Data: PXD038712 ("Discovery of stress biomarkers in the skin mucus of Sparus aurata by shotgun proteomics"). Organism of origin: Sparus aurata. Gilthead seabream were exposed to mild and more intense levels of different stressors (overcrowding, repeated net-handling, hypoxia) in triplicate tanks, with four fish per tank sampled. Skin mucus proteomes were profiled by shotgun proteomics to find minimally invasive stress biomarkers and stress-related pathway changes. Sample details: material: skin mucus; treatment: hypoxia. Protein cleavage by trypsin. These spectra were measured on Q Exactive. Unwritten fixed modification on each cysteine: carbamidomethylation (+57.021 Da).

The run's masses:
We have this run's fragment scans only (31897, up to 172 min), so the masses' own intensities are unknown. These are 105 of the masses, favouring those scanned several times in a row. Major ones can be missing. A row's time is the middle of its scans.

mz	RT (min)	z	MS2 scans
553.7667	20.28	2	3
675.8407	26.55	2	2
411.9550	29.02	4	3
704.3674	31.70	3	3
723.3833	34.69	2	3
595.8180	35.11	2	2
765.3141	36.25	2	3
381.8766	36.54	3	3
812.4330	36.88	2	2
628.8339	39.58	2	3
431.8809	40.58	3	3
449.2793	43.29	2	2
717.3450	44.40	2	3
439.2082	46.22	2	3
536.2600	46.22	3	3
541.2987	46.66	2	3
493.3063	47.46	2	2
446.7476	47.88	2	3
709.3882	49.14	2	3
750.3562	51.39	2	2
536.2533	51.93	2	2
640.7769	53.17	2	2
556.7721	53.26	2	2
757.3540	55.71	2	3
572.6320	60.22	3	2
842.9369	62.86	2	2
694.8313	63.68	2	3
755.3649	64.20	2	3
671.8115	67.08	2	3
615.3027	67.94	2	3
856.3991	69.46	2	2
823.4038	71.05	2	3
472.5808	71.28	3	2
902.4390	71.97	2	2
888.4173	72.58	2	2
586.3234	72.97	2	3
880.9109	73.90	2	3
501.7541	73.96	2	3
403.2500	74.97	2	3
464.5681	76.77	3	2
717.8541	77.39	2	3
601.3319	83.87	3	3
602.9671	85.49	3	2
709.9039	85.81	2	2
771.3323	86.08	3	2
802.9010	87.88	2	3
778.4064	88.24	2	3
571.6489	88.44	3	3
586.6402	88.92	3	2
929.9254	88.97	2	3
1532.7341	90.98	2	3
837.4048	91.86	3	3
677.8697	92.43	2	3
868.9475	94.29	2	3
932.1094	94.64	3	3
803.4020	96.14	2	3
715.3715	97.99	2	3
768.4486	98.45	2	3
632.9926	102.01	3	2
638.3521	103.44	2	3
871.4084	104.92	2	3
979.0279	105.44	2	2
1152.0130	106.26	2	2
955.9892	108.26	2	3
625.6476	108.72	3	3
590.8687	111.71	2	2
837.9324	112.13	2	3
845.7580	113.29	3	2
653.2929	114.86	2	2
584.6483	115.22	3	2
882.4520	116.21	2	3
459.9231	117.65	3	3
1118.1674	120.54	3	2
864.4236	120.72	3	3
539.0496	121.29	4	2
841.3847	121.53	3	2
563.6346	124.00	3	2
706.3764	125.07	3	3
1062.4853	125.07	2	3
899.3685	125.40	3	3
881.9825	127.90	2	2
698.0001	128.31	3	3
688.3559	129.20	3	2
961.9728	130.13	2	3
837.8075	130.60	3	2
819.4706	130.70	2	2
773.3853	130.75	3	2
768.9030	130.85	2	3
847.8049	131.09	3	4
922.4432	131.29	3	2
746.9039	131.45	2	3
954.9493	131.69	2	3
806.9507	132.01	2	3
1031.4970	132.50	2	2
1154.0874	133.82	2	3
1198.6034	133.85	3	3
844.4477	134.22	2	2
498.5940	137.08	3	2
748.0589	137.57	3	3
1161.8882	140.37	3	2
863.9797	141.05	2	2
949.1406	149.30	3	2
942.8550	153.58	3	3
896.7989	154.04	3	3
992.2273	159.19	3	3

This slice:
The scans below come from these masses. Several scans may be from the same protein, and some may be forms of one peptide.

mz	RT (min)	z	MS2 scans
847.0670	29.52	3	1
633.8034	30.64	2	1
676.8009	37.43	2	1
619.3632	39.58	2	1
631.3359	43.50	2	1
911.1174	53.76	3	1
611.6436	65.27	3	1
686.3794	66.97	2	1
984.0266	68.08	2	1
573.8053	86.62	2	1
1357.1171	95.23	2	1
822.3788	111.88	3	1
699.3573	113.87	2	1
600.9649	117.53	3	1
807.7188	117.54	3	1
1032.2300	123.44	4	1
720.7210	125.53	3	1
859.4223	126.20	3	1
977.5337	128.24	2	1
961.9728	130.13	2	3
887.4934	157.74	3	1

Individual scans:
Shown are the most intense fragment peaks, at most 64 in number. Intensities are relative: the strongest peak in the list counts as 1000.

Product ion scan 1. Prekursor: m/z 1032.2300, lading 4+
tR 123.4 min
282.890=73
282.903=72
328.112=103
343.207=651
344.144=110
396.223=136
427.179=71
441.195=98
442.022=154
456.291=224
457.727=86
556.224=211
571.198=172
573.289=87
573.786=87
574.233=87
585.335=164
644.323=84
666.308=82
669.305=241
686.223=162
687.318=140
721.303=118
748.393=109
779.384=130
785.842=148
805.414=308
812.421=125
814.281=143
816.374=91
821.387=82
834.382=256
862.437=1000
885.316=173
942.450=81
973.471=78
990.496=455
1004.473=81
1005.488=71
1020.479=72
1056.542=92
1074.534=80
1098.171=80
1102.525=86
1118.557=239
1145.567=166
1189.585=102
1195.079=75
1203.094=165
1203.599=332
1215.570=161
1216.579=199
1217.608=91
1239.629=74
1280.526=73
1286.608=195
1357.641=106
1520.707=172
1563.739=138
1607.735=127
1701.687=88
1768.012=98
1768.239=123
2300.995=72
Peak annotations: 343.207 y3, 456.291 y4, 585.335 y5, 748.393 y6, 805.414 y7, 862.437 y8, 990.496 y9, 1118.557 y10, 1189.585 y11, 1005.488 y21 2+, 1203.094 y25 2+, 574.233 b5, 687.318 b6, 834.382 b7, 973.471 y9-NH3, 1145.567 y24-H2O 2+, 441.195 b4-H2O, 556.224 b5-H2O, 669.305 b6-H2O, 816.374 b7-H2O, 328.112 internal PDD, 344.144 internal LDD, 396.223 internal PGIQ, 571.198 internal PDDQD, 686.223 internal PDDQDD, 1203.599 y25 2+ 13C
Proposed sequence: ETLDDLFPDDQDDQAPGIQPSHGSAAAAAAQQGGYEIPAR as its M+3 isotope
Confidence in the match: 0.85
Lower-ranked matches: something else 0.15
Source protein: a variant or close relative of Kinesin light chain (klc1b, A0A671W9M0)

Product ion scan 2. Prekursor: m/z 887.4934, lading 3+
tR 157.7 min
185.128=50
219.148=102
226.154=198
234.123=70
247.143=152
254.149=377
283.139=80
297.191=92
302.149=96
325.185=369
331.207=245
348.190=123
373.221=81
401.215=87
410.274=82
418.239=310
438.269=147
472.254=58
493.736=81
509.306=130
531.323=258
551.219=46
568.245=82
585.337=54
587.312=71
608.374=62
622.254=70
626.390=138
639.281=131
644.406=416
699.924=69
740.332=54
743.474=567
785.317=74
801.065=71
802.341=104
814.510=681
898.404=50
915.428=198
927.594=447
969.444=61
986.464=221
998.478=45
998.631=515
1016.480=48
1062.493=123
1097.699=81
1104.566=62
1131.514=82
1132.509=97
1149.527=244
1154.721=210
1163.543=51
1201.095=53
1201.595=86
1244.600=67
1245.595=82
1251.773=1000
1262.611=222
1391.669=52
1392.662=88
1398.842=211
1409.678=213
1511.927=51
Peak annotations: 331.207 y3, 418.239 y4, 531.323 y5, 644.406 y6, 743.474 y7, 814.510 y8, 927.594 y9, 998.631 y10, 1097.699 y11, 1154.721 y12, 1251.773 y13, 626.390 y13 2+, 1398.842 y14, 699.924 y14 2+, 1511.927 y15, 247.143 b2, 348.190 b3, 915.428 b9, 986.464 b10, 1149.527 b11, 1262.611 b12, 1409.678 b13, 401.215 y4-NH3, 898.404 b9-NH3, 969.444 b10-NH3, 1131.514 b11-H2O, 1132.509 b11-NH3, 1244.600 b12-H2O, 1245.595 b12-NH3, 1391.669 b13-H2O, 1392.662 b13-NH3, 219.148 a2, 185.128 internal AL, 254.149 internal PGV, 283.139 internal PGQ, 302.149 internal FPG, 325.185 internal PGVA, 438.269 internal PGVAL, 509.306 internal PGVALA, 568.245 internal PGQGNN
Proposed sequence: VFTPGQGNNAYIFPGVALAVILSGVR
Confidence in the match: 0.99
Source protein: Malic enzyme (ME2, A0A671UBY2)

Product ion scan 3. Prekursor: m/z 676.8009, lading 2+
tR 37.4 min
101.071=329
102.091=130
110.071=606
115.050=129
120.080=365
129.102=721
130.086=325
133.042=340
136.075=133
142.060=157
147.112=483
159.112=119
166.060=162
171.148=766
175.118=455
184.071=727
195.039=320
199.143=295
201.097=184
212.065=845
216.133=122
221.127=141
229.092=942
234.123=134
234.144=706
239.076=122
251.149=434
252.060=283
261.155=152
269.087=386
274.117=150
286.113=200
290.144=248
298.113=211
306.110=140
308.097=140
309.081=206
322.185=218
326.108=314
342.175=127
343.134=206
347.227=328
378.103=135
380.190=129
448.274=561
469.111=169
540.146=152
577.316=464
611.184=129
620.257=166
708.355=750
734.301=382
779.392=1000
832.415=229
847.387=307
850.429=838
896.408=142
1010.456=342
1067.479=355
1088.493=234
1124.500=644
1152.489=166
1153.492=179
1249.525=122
Peak annotations: 147.112 y1, 234.144 y2, 347.227 y3, 448.274 y4, 577.316 y5, 708.355 y6, 779.392 y7, 850.429 y8, 1010.456 y9, 1067.479 y10, 1124.500 y11, 229.092 b2, 286.113 b3, 343.134 b4, 129.102 y1-H2O, 130.086 y1-NH3, 216.133 y2-H2O, 832.415 y8-H2O, 212.065 b2-NH3, 269.087 b3-NH3, 326.108 b4-NH3, 201.097 a2, 115.050 internal GG, 133.042 imm C(cam)
Proposed sequence: NNGGCAAMETLSK
Confidence in the match: 0.99
Source protein: Phosphoserine aminotransferase (PSAT1, A0A671XPG8)

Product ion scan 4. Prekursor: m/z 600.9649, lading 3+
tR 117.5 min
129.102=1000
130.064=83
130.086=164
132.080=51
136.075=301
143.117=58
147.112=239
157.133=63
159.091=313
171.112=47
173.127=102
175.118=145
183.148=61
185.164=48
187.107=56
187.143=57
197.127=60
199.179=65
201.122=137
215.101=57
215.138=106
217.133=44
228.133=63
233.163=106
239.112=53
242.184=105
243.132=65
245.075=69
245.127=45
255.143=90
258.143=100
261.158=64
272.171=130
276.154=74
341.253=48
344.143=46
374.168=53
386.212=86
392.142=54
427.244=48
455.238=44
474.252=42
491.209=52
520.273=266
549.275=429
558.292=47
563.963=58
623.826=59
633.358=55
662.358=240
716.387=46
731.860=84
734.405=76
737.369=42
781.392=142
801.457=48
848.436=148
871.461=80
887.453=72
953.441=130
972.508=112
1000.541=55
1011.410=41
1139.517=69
Peak annotations: 175.118 y1, 272.171 y2, 386.212 y3, 549.275 y4, 662.358 y5, 848.436 y6, 171.112 b2, 455.238 b4, 737.369 b7, 953.441 b9, 1139.517 b10, 255.143 y2-NH3, 143.117 a2, 427.244 a4, 136.075 imm Y, 159.091 imm W
Proposed sequence: LGFHPGQSEWIYNPR
Confidence in the match: 0.99
Source protein: peptidylprolyl isomerase (PPWD1, A0A671WNU3)
Looks chimeric with: LKVDEFVTHTLPFEK (3+, m/z 601.66): 147.112 y1, 242.184 b2, 276.154 y2, 341.253 b3, 520.273 y4, 633.358 y5, 734.405 y6, 871.461 y7, 972.508 y8

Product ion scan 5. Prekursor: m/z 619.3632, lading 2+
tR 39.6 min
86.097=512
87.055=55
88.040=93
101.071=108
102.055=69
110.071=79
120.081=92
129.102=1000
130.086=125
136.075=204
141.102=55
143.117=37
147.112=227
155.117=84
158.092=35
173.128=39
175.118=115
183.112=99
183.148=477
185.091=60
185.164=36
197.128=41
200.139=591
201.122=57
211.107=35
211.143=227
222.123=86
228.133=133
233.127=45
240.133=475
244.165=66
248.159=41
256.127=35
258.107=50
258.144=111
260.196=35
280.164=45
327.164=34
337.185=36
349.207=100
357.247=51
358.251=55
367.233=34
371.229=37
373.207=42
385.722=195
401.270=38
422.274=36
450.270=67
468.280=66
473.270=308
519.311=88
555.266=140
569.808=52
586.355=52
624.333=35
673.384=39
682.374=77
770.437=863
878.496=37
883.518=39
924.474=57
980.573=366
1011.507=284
Peak annotations: 147.112 y1, 473.270 y5, 586.355 y6, 673.384 y7, 770.437 y8, 385.722 y8 2+, 883.518 y9, 980.573 y10, 258.144 b2, 468.280 b4, 129.102 y1-H2O, 130.086 y1-NH3, 200.139 y2-H2O, 201.122 y2-NH3, 240.133 b2-H2O, 337.185 b3-H2O, 450.270 b4-H2O, 102.055 a1, 183.148 internal PI-CO, 185.091 internal PS, 211.143 internal PI, 256.127 internal PSA, 327.164 internal PSAA, 86.097 imm L/I
Proposed sequence: EKPIPSLPSAAK
Confidence in the match: 0.99
Source protein: Osteoclast-stimulating factor 1 (CD2AP, A0A671TZT2)

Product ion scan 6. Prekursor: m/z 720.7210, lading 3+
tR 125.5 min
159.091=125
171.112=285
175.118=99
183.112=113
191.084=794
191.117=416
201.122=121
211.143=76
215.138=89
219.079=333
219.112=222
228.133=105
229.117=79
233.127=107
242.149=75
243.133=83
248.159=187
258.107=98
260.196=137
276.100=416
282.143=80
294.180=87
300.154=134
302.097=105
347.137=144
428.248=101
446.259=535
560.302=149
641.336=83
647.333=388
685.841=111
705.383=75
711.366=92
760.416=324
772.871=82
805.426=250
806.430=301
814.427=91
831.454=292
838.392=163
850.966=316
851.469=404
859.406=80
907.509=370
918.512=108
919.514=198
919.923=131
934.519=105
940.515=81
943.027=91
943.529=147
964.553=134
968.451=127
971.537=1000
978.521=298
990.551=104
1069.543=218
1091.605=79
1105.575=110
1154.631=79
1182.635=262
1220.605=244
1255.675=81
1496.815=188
Peak annotations: 248.159 y2, 446.259 y4, 560.302 y5, 647.333 y6, 760.416 y7, 831.454 y8, 978.521 y9, 1091.605 y10, 850.966 y15 2+, 907.509 y16 2+, 943.027 y17 2+, 971.537 y18 2+, 219.079 b2, 276.100 b3, 347.137 b4, 859.406 b8, 1069.543 b10, 1182.635 b11, 428.248 y4-H2O, 814.427 y8-NH3, 934.519 y17-NH3 2+, 191.084 a2, 1154.631 a11, 183.112 internal LS-H2O, 191.117 internal FA-CO, 201.122 internal LS, 211.143 internal PI, 219.112 internal FA, 228.133 internal LN, 242.149 internal GAL, 282.143 internal PTT-H2O, 300.154 internal PTT, 851.469 y15 2+ 13C, 943.529 y17 2+ 13C
Proposed sequence: SMGALNERPIIFALSNPTTK
Confidence in the match: 0.99
Source protein: Malic enzyme (ME2, A0A671UBY2)

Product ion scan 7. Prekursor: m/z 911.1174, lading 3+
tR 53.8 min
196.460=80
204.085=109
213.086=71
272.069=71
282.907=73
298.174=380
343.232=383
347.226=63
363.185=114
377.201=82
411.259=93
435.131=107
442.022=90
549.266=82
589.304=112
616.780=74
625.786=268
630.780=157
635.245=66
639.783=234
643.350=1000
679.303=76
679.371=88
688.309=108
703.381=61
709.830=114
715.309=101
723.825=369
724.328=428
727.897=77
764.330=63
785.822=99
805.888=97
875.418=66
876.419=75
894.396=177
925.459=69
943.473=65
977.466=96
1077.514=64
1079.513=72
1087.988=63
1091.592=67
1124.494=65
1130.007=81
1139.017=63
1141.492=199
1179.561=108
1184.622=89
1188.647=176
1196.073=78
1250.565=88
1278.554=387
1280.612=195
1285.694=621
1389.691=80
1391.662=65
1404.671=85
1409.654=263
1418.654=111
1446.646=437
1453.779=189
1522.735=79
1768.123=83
Peak annotations: 343.232 y3, 1091.592 y11, 1188.647 y12, 1285.694 y13, 643.350 y13 2+, 1453.779 y15, 715.309 b6, 1141.492 b10, 1278.554 b11, 639.783 b11 2+, 688.309 b12 2+, 1446.646 b13, 723.825 b13 2+, 1087.988 b21 2+, 630.780 b11-H2O 2+, 679.303 b12-H2O 2+, 1130.007 b22-NH3 2+, 1250.565 a11, 1418.654 a13, 411.259 internal TLPV, 724.328 b13 2+ 13C
Proposed sequence: NSNQDRPMPTHPAPPSTSATSTLPVK
Confidence in the match: 0.90
Source protein: ASPSCR1 tether for SLC2A4, UBX domain containing (aspscr1, A0A671TLF3)

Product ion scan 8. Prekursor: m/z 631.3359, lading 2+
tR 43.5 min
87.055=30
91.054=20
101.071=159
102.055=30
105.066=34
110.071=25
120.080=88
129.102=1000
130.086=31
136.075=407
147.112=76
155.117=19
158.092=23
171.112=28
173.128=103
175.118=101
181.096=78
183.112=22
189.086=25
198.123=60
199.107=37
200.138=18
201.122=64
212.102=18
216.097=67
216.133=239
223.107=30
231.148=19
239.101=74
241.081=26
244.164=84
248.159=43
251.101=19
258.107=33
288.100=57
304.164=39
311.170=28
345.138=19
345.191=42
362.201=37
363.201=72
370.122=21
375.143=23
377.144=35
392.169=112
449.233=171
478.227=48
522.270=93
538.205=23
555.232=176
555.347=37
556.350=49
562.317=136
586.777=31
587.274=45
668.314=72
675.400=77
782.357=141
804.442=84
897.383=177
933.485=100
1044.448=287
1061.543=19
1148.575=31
Peak annotations: 147.112 y1, 248.159 y2, 362.201 y3, 449.233 y4, 562.317 y5, 675.400 y6, 804.442 y7, 933.485 y8, 1061.543 y9, 1148.575 y10, 201.122 b2, 129.102 y1-H2O, 130.086 y1-NH3, 522.270 y9-H2O 2+, 183.112 b2-H2O, 311.170 b3-H2O, 173.128 a2, 345.138 internal SQE, 87.055 imm N, 101.071 imm Q, 102.055 imm E
Proposed sequence: LSQEEIISNTK
Confidence in the match: 0.99
Source protein: Kinesin light chain (klc1b, A0A671W9M0)

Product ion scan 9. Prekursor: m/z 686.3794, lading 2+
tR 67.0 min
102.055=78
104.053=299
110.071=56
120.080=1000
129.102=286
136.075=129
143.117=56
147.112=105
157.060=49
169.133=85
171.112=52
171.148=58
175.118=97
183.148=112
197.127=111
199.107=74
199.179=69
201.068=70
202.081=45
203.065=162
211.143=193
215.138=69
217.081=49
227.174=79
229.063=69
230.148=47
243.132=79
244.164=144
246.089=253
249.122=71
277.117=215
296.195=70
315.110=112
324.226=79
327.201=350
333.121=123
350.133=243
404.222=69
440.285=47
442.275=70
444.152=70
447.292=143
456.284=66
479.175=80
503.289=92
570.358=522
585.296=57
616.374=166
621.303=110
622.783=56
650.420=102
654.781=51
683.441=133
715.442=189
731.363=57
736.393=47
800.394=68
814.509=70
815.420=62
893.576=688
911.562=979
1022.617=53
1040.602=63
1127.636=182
Peak annotations: 147.112 y1, 244.164 y2, 570.358 y5, 683.441 y6, 893.576 y8, 447.292 y8 2+, 1022.617 y9, 203.065 b2, 350.133 b3, 479.175 b4, 129.102 y1-H2O, 456.284 y4-NH3, 324.226 internal PLL, 327.201 internal PTK, 440.285 internal LPTK, 650.420 internal PLLPTK, 102.055 imm E, 120.080 imm F
Proposed sequence: SDFEPLLPTKPK
Confidence in the match: 0.99
Source protein: Osteoclast-stimulating factor 1 (CD2AP, A0A671TZT2)

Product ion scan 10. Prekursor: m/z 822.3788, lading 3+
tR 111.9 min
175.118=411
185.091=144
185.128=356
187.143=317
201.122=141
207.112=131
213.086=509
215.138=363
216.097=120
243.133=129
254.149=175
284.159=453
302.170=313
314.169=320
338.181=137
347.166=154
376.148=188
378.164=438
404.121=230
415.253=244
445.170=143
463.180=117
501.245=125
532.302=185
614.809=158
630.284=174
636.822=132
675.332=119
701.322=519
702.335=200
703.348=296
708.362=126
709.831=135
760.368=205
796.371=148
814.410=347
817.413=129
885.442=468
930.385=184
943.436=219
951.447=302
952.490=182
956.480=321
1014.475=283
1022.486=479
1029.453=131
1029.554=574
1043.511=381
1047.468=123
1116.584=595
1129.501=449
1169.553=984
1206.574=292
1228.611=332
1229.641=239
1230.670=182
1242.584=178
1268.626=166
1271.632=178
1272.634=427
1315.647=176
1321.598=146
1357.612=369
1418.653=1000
Peak annotations: 175.118 y1, 338.181 y2, 501.245 y3, 630.284 y4, 701.322 y5, 814.410 y6, 885.442 y7, 956.480 y8, 1043.511 y9, 1206.574 y10, 1321.598 y11, 1418.653 y12, 709.831 y12 2+, 216.097 b2, 1047.468 b10, 930.385 b9-H2O, 1029.453 b10-H2O, 284.159 internal SVP, 314.169 internal LAE, 376.148 internal PDY, 463.180 internal PDYS
Proposed sequence: QSQSSQQSSVPDYSAALAEYYR
Confidence in the match: 0.99
Source protein: Far upstream element-binding protein 3-like (LOC115581238, A0A671TP45)

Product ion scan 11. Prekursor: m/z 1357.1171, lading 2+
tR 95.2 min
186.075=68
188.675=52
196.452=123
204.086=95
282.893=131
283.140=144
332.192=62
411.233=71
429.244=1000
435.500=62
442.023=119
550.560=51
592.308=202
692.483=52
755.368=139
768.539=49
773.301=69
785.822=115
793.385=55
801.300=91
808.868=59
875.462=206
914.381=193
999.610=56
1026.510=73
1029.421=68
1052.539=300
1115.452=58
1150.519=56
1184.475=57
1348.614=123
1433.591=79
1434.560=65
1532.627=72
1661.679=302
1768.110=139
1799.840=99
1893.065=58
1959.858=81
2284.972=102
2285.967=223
Peak annotations: 332.192 y3, 429.244 y4, 592.308 y5, 755.368 y6, 1052.539 y9, 1799.840 y17, 801.300 b8, 914.381 b9, 1115.452 b11, 1433.591 b15, 1532.627 b16, 1661.679 b17, 2284.972 b22, 411.233 y4-H2O, 1184.475 b12-H2O, 773.301 a8, 1348.614 prec-NH3 2+, 283.140 internal PGQ, 2285.967 b22 13C
Proposed sequence: MGGEAMSHLNSSSGSVEPSLYYPGQK
Confidence in the match: 0.90
Source protein: Far upstream element-binding protein 3-like (LOC115581238, A0A671TP45)

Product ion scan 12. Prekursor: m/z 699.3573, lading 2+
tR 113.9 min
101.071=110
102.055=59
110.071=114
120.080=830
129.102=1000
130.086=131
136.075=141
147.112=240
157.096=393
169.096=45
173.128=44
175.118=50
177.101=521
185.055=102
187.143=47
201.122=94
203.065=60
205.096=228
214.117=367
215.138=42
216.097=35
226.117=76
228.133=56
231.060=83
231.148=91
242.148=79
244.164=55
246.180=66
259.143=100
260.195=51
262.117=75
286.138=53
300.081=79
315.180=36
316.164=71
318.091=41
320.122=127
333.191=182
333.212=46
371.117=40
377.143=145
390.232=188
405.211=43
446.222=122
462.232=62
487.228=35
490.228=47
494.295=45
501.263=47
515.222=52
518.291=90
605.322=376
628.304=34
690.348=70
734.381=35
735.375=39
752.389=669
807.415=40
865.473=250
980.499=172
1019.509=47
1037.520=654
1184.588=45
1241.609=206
Peak annotations: 147.112 y1, 246.180 y2, 333.212 y3, 390.232 y4, 518.291 y5, 605.322 y6, 752.389 y7, 865.473 y8, 980.499 y9, 1037.520 y10, 1184.588 y11, 1241.609 y12, 157.096 b2, 214.117 b3, 130.086 y1-NH3, 501.263 y5-NH3, 734.381 y7-H2O, 1019.509 y10-H2O, 515.222 b6-H2O, 628.304 b7-H2O, 129.102 a2, 690.348 prec-H2O 2+, 177.101 internal GF-CO, 205.096 internal GF, 216.097 internal SQ, 262.117 internal GFG, 286.138 internal GDI, 320.122 internal FGD, 377.143 internal GFGD, 101.071 imm Q, 120.080 imm F
Proposed sequence: GVGFGDIFSQGSVK
Confidence in the match: 0.99
Source protein: Osteoclast-stimulating factor 1 (CD2AP, A0A671TZT2)

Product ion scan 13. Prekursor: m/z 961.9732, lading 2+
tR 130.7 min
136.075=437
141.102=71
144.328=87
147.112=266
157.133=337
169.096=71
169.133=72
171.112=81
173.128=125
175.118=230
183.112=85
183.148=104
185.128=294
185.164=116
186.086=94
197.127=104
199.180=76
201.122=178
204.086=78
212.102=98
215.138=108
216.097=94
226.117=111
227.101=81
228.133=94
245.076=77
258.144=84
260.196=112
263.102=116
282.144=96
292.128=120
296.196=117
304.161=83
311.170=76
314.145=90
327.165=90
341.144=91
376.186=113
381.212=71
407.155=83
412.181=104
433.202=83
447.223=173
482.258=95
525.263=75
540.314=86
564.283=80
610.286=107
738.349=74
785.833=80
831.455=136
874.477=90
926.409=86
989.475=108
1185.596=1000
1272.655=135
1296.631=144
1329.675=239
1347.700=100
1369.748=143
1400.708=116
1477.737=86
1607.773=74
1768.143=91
Peak annotations: 147.112 y1, 260.196 y2, 989.475 y8, 1185.596 y10, 185.128 b2, 447.223 b4, 610.286 b5, 738.349 b6, 1296.631 y11-NH3, 157.133 a2, 311.170 internal PVN, 376.186 internal LFD, 407.155 internal DYQ, 136.075 imm Y
Proposed sequence: ALFDYQPVNEDELELK
Confidence in the match: 0.90
Source protein: Osteoclast-stimulating factor 1 (CD2AP, A0A671TZT2)

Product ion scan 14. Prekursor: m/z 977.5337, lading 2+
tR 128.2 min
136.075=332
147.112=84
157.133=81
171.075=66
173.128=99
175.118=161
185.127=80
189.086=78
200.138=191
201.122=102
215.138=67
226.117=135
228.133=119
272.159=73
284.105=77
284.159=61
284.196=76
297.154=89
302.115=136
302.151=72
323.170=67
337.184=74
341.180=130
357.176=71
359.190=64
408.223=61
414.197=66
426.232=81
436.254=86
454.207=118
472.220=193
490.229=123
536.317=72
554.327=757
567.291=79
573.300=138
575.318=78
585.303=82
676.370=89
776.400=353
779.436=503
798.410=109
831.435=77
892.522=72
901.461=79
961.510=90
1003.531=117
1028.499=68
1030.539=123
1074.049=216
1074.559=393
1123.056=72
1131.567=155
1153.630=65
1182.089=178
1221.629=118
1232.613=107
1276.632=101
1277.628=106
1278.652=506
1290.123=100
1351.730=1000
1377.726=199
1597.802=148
Peak annotations: 147.112 y1, 554.327 y6, 779.436 y8, 892.522 y9, 1153.630 y12, 1351.730 y14, 676.370 y14 2+, 490.229 b5, 200.138 y2-H2O, 201.122 y2-NH3, 272.159 y3-NH3, 302.115 b3-H2O, 472.220 b5-H2O, 585.303 b6-H2O, 284.196 internal IGI, 323.170 internal PQP, 337.184 internal PPAA, 359.190 internal STIG, 408.223 internal PPAAA, 436.254 internal LPQP, 573.300 internal PTGGFL
Proposed sequence: MSTIGIPTGGFLPQPPAAAK
Confidence in the match: 0.90
Source protein: Osteoclast-stimulating factor 1 (CD2AP, A0A671TZT2)

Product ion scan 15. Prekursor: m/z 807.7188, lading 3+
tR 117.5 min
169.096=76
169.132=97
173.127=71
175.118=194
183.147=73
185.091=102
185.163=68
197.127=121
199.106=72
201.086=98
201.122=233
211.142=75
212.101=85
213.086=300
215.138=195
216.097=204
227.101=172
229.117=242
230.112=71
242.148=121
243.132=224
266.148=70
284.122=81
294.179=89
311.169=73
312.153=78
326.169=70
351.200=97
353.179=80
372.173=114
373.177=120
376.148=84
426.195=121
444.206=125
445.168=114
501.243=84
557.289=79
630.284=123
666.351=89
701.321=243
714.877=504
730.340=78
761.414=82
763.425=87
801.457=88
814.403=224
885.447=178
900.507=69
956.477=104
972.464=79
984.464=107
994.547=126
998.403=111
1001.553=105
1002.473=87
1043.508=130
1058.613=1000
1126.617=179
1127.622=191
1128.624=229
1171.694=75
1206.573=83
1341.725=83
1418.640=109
Peak annotations: 175.118 y1, 501.243 y3, 630.284 y4, 701.321 y5, 814.403 y6, 885.447 y7, 956.477 y8, 1043.508 y9, 1206.573 y10, 1418.640 y12, 185.091 b2-H2O
Proposed sequence: TTPSSQQSSVPDYSAALAEYYR
Confidence in the match: 0.90
Source protein: a variant or close relative of Far upstream element-binding protein 3-like (LOC115581238, A0A671TP45)

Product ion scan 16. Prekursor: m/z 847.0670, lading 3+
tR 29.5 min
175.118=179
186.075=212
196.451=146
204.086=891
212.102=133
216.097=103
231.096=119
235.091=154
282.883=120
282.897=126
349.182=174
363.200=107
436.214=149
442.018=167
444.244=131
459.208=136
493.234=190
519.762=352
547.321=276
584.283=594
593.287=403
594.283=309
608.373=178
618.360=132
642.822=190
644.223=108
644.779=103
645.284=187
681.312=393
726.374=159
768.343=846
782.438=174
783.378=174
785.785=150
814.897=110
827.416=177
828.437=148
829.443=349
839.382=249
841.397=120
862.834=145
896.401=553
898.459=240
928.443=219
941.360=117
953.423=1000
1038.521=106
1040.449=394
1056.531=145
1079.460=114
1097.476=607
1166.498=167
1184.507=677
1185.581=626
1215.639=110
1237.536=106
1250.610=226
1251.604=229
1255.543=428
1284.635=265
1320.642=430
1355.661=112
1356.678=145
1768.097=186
Peak annotations: 175.118 y1, 349.182 y3, 436.214 y4, 493.234 y5, 594.283 y6, 681.312 y7, 768.343 y8, 839.382 y9, 896.401 y10, 953.423 y11, 1040.449 y12, 1097.476 y13, 1184.507 y14, 1255.543 y15, 444.244 b4, 726.374 b8, 827.416 b9, 898.459 b10, 1056.531 b12, 593.287 b13 2+, 1284.635 b14, 642.822 b14 2+, 1355.661 b15, 1079.460 y13-H2O, 1166.498 y14-H2O, 1237.536 y15-H2O, 1038.521 b12-H2O, 519.762 b12-H2O 2+, 584.283 b13-H2O 2+, 212.102 internal PGG, 216.097 internal ASG, 231.096 internal TE
Proposed sequence: KLDSPGGATAGTEVASGSGGASSTGSSSR
Confidence in the match: 0.99
Source protein: Si:dkey-219c3.2 (LOC115586894, A0A671TFJ2)

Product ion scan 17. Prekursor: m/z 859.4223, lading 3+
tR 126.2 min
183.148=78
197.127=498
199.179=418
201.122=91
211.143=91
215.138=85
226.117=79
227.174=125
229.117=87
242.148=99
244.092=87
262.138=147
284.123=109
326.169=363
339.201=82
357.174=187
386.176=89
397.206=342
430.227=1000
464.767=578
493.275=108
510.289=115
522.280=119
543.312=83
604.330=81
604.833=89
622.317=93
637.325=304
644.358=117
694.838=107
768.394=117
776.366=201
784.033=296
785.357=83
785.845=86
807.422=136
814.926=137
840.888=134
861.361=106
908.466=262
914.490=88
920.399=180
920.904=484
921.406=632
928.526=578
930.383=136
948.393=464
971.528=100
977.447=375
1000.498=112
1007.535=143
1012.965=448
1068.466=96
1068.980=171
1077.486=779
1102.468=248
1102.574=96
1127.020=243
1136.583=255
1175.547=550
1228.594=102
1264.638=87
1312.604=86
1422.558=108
Peak annotations: 262.138 y2, 430.227 y4, 543.312 y5, 644.358 y6, 807.422 y7, 908.466 y8, 1007.535 y9, 1136.583 y10, 1264.638 y11, 814.926 y15 2+, 386.176 b4, 861.361 b8, 948.393 b9, 1102.468 b11, 1312.604 b13, 785.357 b15 2+, 930.383 b9-H2O, 920.399 a9, 284.123 internal PAD, 339.201 internal PLQ, 357.174 internal QEV, 397.206 internal IPAD, 493.275 internal PGPLQ, 622.317 internal PGPLQE
Proposed sequence: GRGDWTMGSPGPLQEVTYTIPADK
Confidence in the match: 0.99
Source protein: Far upstream element-binding protein 3-like (LOC115581238, A0A671TP45)

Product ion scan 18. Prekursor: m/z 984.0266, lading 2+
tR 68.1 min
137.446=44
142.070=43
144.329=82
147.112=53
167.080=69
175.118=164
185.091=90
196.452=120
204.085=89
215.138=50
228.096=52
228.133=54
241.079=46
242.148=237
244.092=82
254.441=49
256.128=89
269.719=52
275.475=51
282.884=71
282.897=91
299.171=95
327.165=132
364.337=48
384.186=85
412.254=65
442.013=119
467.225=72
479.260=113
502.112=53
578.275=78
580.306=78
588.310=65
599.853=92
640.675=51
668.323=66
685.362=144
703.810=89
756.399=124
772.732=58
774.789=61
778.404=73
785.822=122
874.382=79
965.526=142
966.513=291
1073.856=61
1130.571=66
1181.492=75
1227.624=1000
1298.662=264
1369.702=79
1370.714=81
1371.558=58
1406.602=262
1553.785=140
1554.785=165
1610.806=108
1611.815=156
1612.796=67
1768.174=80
Peak annotations: 175.118 y1, 588.310 y6, 685.362 y7, 756.399 y8, 1130.571 y12, 1227.624 y13, 1298.662 y14, 1369.702 y15, 1553.785 y17, 1610.806 y18, 242.148 b3, 412.254 b5, 256.128 internal PSA, 327.165 internal PSAA, 1370.714 y15 13C, 1554.785 y17 13C, 1611.815 y18 13C
Proposed sequence: AAVLGPSAAPSTSVAPAAEAAR as its M+2 isotope
Confidence in the match: 0.99
Source protein: Si:dkey-219c3.2 (LOC115586894, A0A671TFJ2)

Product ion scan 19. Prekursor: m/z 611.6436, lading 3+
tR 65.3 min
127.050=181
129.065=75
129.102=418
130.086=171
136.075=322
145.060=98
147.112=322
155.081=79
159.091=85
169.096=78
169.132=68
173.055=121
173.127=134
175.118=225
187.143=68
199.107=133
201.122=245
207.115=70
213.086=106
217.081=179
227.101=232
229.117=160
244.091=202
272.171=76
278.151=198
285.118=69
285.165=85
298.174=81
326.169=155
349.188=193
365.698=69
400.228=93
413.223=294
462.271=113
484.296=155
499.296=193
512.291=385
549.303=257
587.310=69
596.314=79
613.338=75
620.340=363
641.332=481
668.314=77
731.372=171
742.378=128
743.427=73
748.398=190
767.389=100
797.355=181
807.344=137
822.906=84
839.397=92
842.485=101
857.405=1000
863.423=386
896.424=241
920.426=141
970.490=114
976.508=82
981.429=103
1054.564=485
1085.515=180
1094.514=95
Peak annotations: 147.112 y1, 278.151 y2, 349.188 y3, 462.271 y4, 549.303 y5, 620.340 y6, 748.398 y7, 863.423 y8, 976.508 y9, 285.165 b2, 413.223 b3, 207.115 b3 2+, 512.291 b4, 641.332 b5, 742.378 b6, 857.405 b7, 970.490 b8, 1085.515 b9, 129.102 y1-H2O, 130.086 y1-NH3, 731.372 y7-NH3, 365.698 y7-H2O 2+, 839.397 b7-H2O, 484.296 a4, 613.338 a5, 173.127 internal SL-CO, 201.122 internal SL, 217.081 internal TD, 229.117 internal VE, 244.091 internal DQ
Proposed sequence: RQQVETDLDQASLAMK
Confidence in the match: 0.99
Source protein: Desmoplakin b (LOC115591463, A0A671W820)
Looks chimeric with: GDQENVHPDVMLVQPR (3+, m/z 611.97): 173.055 b2, 175.118 y1, 272.171 y2, 400.228 y3, 499.296 y4, 842.485 y7, 1054.564 y9

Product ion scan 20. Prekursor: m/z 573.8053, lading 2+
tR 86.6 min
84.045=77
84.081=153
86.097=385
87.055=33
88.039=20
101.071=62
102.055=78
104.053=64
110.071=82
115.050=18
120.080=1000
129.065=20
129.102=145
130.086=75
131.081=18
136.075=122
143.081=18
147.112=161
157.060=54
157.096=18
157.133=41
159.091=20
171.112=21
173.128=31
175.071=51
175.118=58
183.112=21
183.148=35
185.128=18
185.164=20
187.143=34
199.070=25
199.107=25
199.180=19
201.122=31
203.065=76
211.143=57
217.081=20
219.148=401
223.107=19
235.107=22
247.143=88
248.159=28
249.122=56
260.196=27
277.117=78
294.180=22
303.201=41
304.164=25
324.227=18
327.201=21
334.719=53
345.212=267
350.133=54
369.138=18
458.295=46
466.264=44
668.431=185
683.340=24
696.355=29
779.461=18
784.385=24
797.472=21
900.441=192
Compared with scan 9, the neutral mass is about 225.15 Da lighter. The peaks in common include scan 9's b2, b3 and y1. Shifted by that mass, divided by the ion's charge: scan 9's y5 to 345.212 (y3 here), y6 to 458.295 (y4 here), y8 to 668.431 (y6 here), y8 2+ to 334.719 (y6 2+ here), y9 to 797.472 (y7 here).
Peak annotations: 147.112 y1, 248.159 y2, 345.212 y3, 458.295 y4, 668.431 y6, 334.719 y6 2+, 797.472 y7, 203.065 b2, 350.133 b3, 129.102 y1-H2O, 130.086 y1-NH3, 327.201 y3-H2O, 779.461 y7-H2O, 784.385 b7-H2O, 175.071 a2, 171.112 internal PT-CO, 183.148 internal PL-CO, 199.107 internal PT, 211.143 internal PL, 249.122 internal FE-CO, 277.117 internal FE, 324.227 internal PLL, 84.045 imm E-H2O, 84.081 imm K-NH3, 86.097 imm L/I, 88.039 imm D, 102.055 imm E, 120.080 imm F
Proposed sequence: SDFEPLLPTK
Confidence in the match: 0.99
Source protein: Osteoclast-stimulating factor 1 (CD2AP, A0A671TZT2)

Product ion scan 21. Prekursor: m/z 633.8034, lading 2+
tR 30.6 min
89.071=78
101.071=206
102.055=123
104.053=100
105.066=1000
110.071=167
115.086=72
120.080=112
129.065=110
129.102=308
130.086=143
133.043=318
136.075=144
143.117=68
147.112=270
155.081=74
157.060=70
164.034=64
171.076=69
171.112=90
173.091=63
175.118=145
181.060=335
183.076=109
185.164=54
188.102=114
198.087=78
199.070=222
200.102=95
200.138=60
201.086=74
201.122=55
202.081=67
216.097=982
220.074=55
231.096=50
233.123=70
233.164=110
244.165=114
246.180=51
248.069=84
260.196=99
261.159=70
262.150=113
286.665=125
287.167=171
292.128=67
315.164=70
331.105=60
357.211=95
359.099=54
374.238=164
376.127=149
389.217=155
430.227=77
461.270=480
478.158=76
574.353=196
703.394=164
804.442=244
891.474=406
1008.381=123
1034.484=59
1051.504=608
Peak annotations: 147.112 y1, 260.196 y2, 374.238 y3, 461.270 y4, 574.353 y5, 703.394 y6, 804.442 y7, 891.474 y8, 1051.504 y9, 216.097 b2, 376.127 b3, 129.102 y1-H2O, 130.086 y1-NH3, 357.211 y3-NH3, 1034.484 y9-NH3, 198.087 b2-H2O, 199.070 b2-NH3, 359.099 b3-NH3, 188.102 a2, 201.122 internal IS, 202.081 internal SN, 220.074 internal CS-CO, 231.096 internal TE, 248.069 internal CS, 315.164 internal ISN, 478.158 internal CSTE, 101.071 imm Q, 102.055 imm E, 133.043 imm C(cam)
Proposed sequence: SQCSTEISNLK
Confidence in the match: 0.99
Source protein: Desmoplakin b (LOC115591463, A0A671W820)

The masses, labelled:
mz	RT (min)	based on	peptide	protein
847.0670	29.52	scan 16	KLDSPGGATAGTEVASGSGGASSTGSSSR	Si:dkey-219c3.2 (A0A671TFJ2)
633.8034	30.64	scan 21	SQCSTEISNLK	Desmoplakin b (A0A671W820)
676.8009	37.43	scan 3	NNGGCAAMETLSK	PSAT1
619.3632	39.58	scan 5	EKPIPSLPSAAK	CD2AP
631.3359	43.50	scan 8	LSQEEIISNTK	klc1b
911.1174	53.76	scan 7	NSNQDRPMPTHPAPPSTSATSTLPVK	aspscr1
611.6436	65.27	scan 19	RQQVETDLDQASLAMK	Desmoplakin b (A0A671W820)
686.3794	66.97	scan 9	SDFEPLLPTKPK	CD2AP
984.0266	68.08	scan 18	AAVLGPSAAPSTSVAPAAEAAR as its M+2 isotope	Si:dkey-219c3.2 (A0A671TFJ2)
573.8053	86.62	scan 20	SDFEPLLPTK	CD2AP
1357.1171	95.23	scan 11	MGGEAMSHLNSSSGSVEPSLYYPGQK	Far upstream element-binding protein 3-like (A0A671TP45)
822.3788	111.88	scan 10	QSQSSQQSSVPDYSAALAEYYR	Far upstream element-binding protein 3-like (A0A671TP45)
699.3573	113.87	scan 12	GVGFGDIFSQGSVK	CD2AP
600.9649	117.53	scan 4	LGFHPGQSEWIYNPR	PPWD1
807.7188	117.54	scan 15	TTPSSQQSSVPDYSAALAEYYR	a variant or close relative of Far upstream element-binding protein 3-like (A0A671TP45)
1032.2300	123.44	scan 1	ETLDDLFPDDQDDQAPGIQPSHGSAAAAAAQQGGYEIPAR as its M+3 isotope	a variant or close relative of klc1b
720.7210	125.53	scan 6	SMGALNERPIIFALSNPTTK	ME2
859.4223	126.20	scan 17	GRGDWTMGSPGPLQEVTYTIPADK	Far upstream element-binding protein 3-like (A0A671TP45)
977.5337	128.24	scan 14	MSTIGIPTGGFLPQPPAAAK	CD2AP
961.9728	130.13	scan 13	ALFDYQPVNEDELELK	CD2AP
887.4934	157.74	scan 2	VFTPGQGNNAYIFPGVALAVILSGVR	ME2

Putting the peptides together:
- Scans 1 and 8: 2 peptides of Kinesin light chain (klc1b, A0A671W9M0) or of its close relatives.
- Scans 2 and 6: 2 peptides of Malic enzyme (ME2, A0A671UBY2). These scans cover residues 408-427 and 461-486 of its 584 residues.
- Scans 5, 9, 12, 13, 14 and 20: 6 peptides of Osteoclast-stimulating factor 1 (CD2AP, A0A671TZT2). These scans cover residues 94-113, 122-137, 220-233, 248-259 and 450-461 of its 650 residues.
- Scans 10, 11, 15 and 17: 4 peptides of Far upstream element-binding protein 3-like (LOC115581238, A0A671TP45) or of its close relatives.
- Scans 16 and 18: 2 peptides of Si:dkey-219c3.2 (LOC115586894, A0A671TFJ2). These scans cover residues 145-166 and 925-953 of its 990 residues.
- Scans 19 and 21: 2 peptides of Desmoplakin b (LOC115591463, A0A671W820). These scans cover residues 1039-1049 and 1277-1292 of its 2365 residues.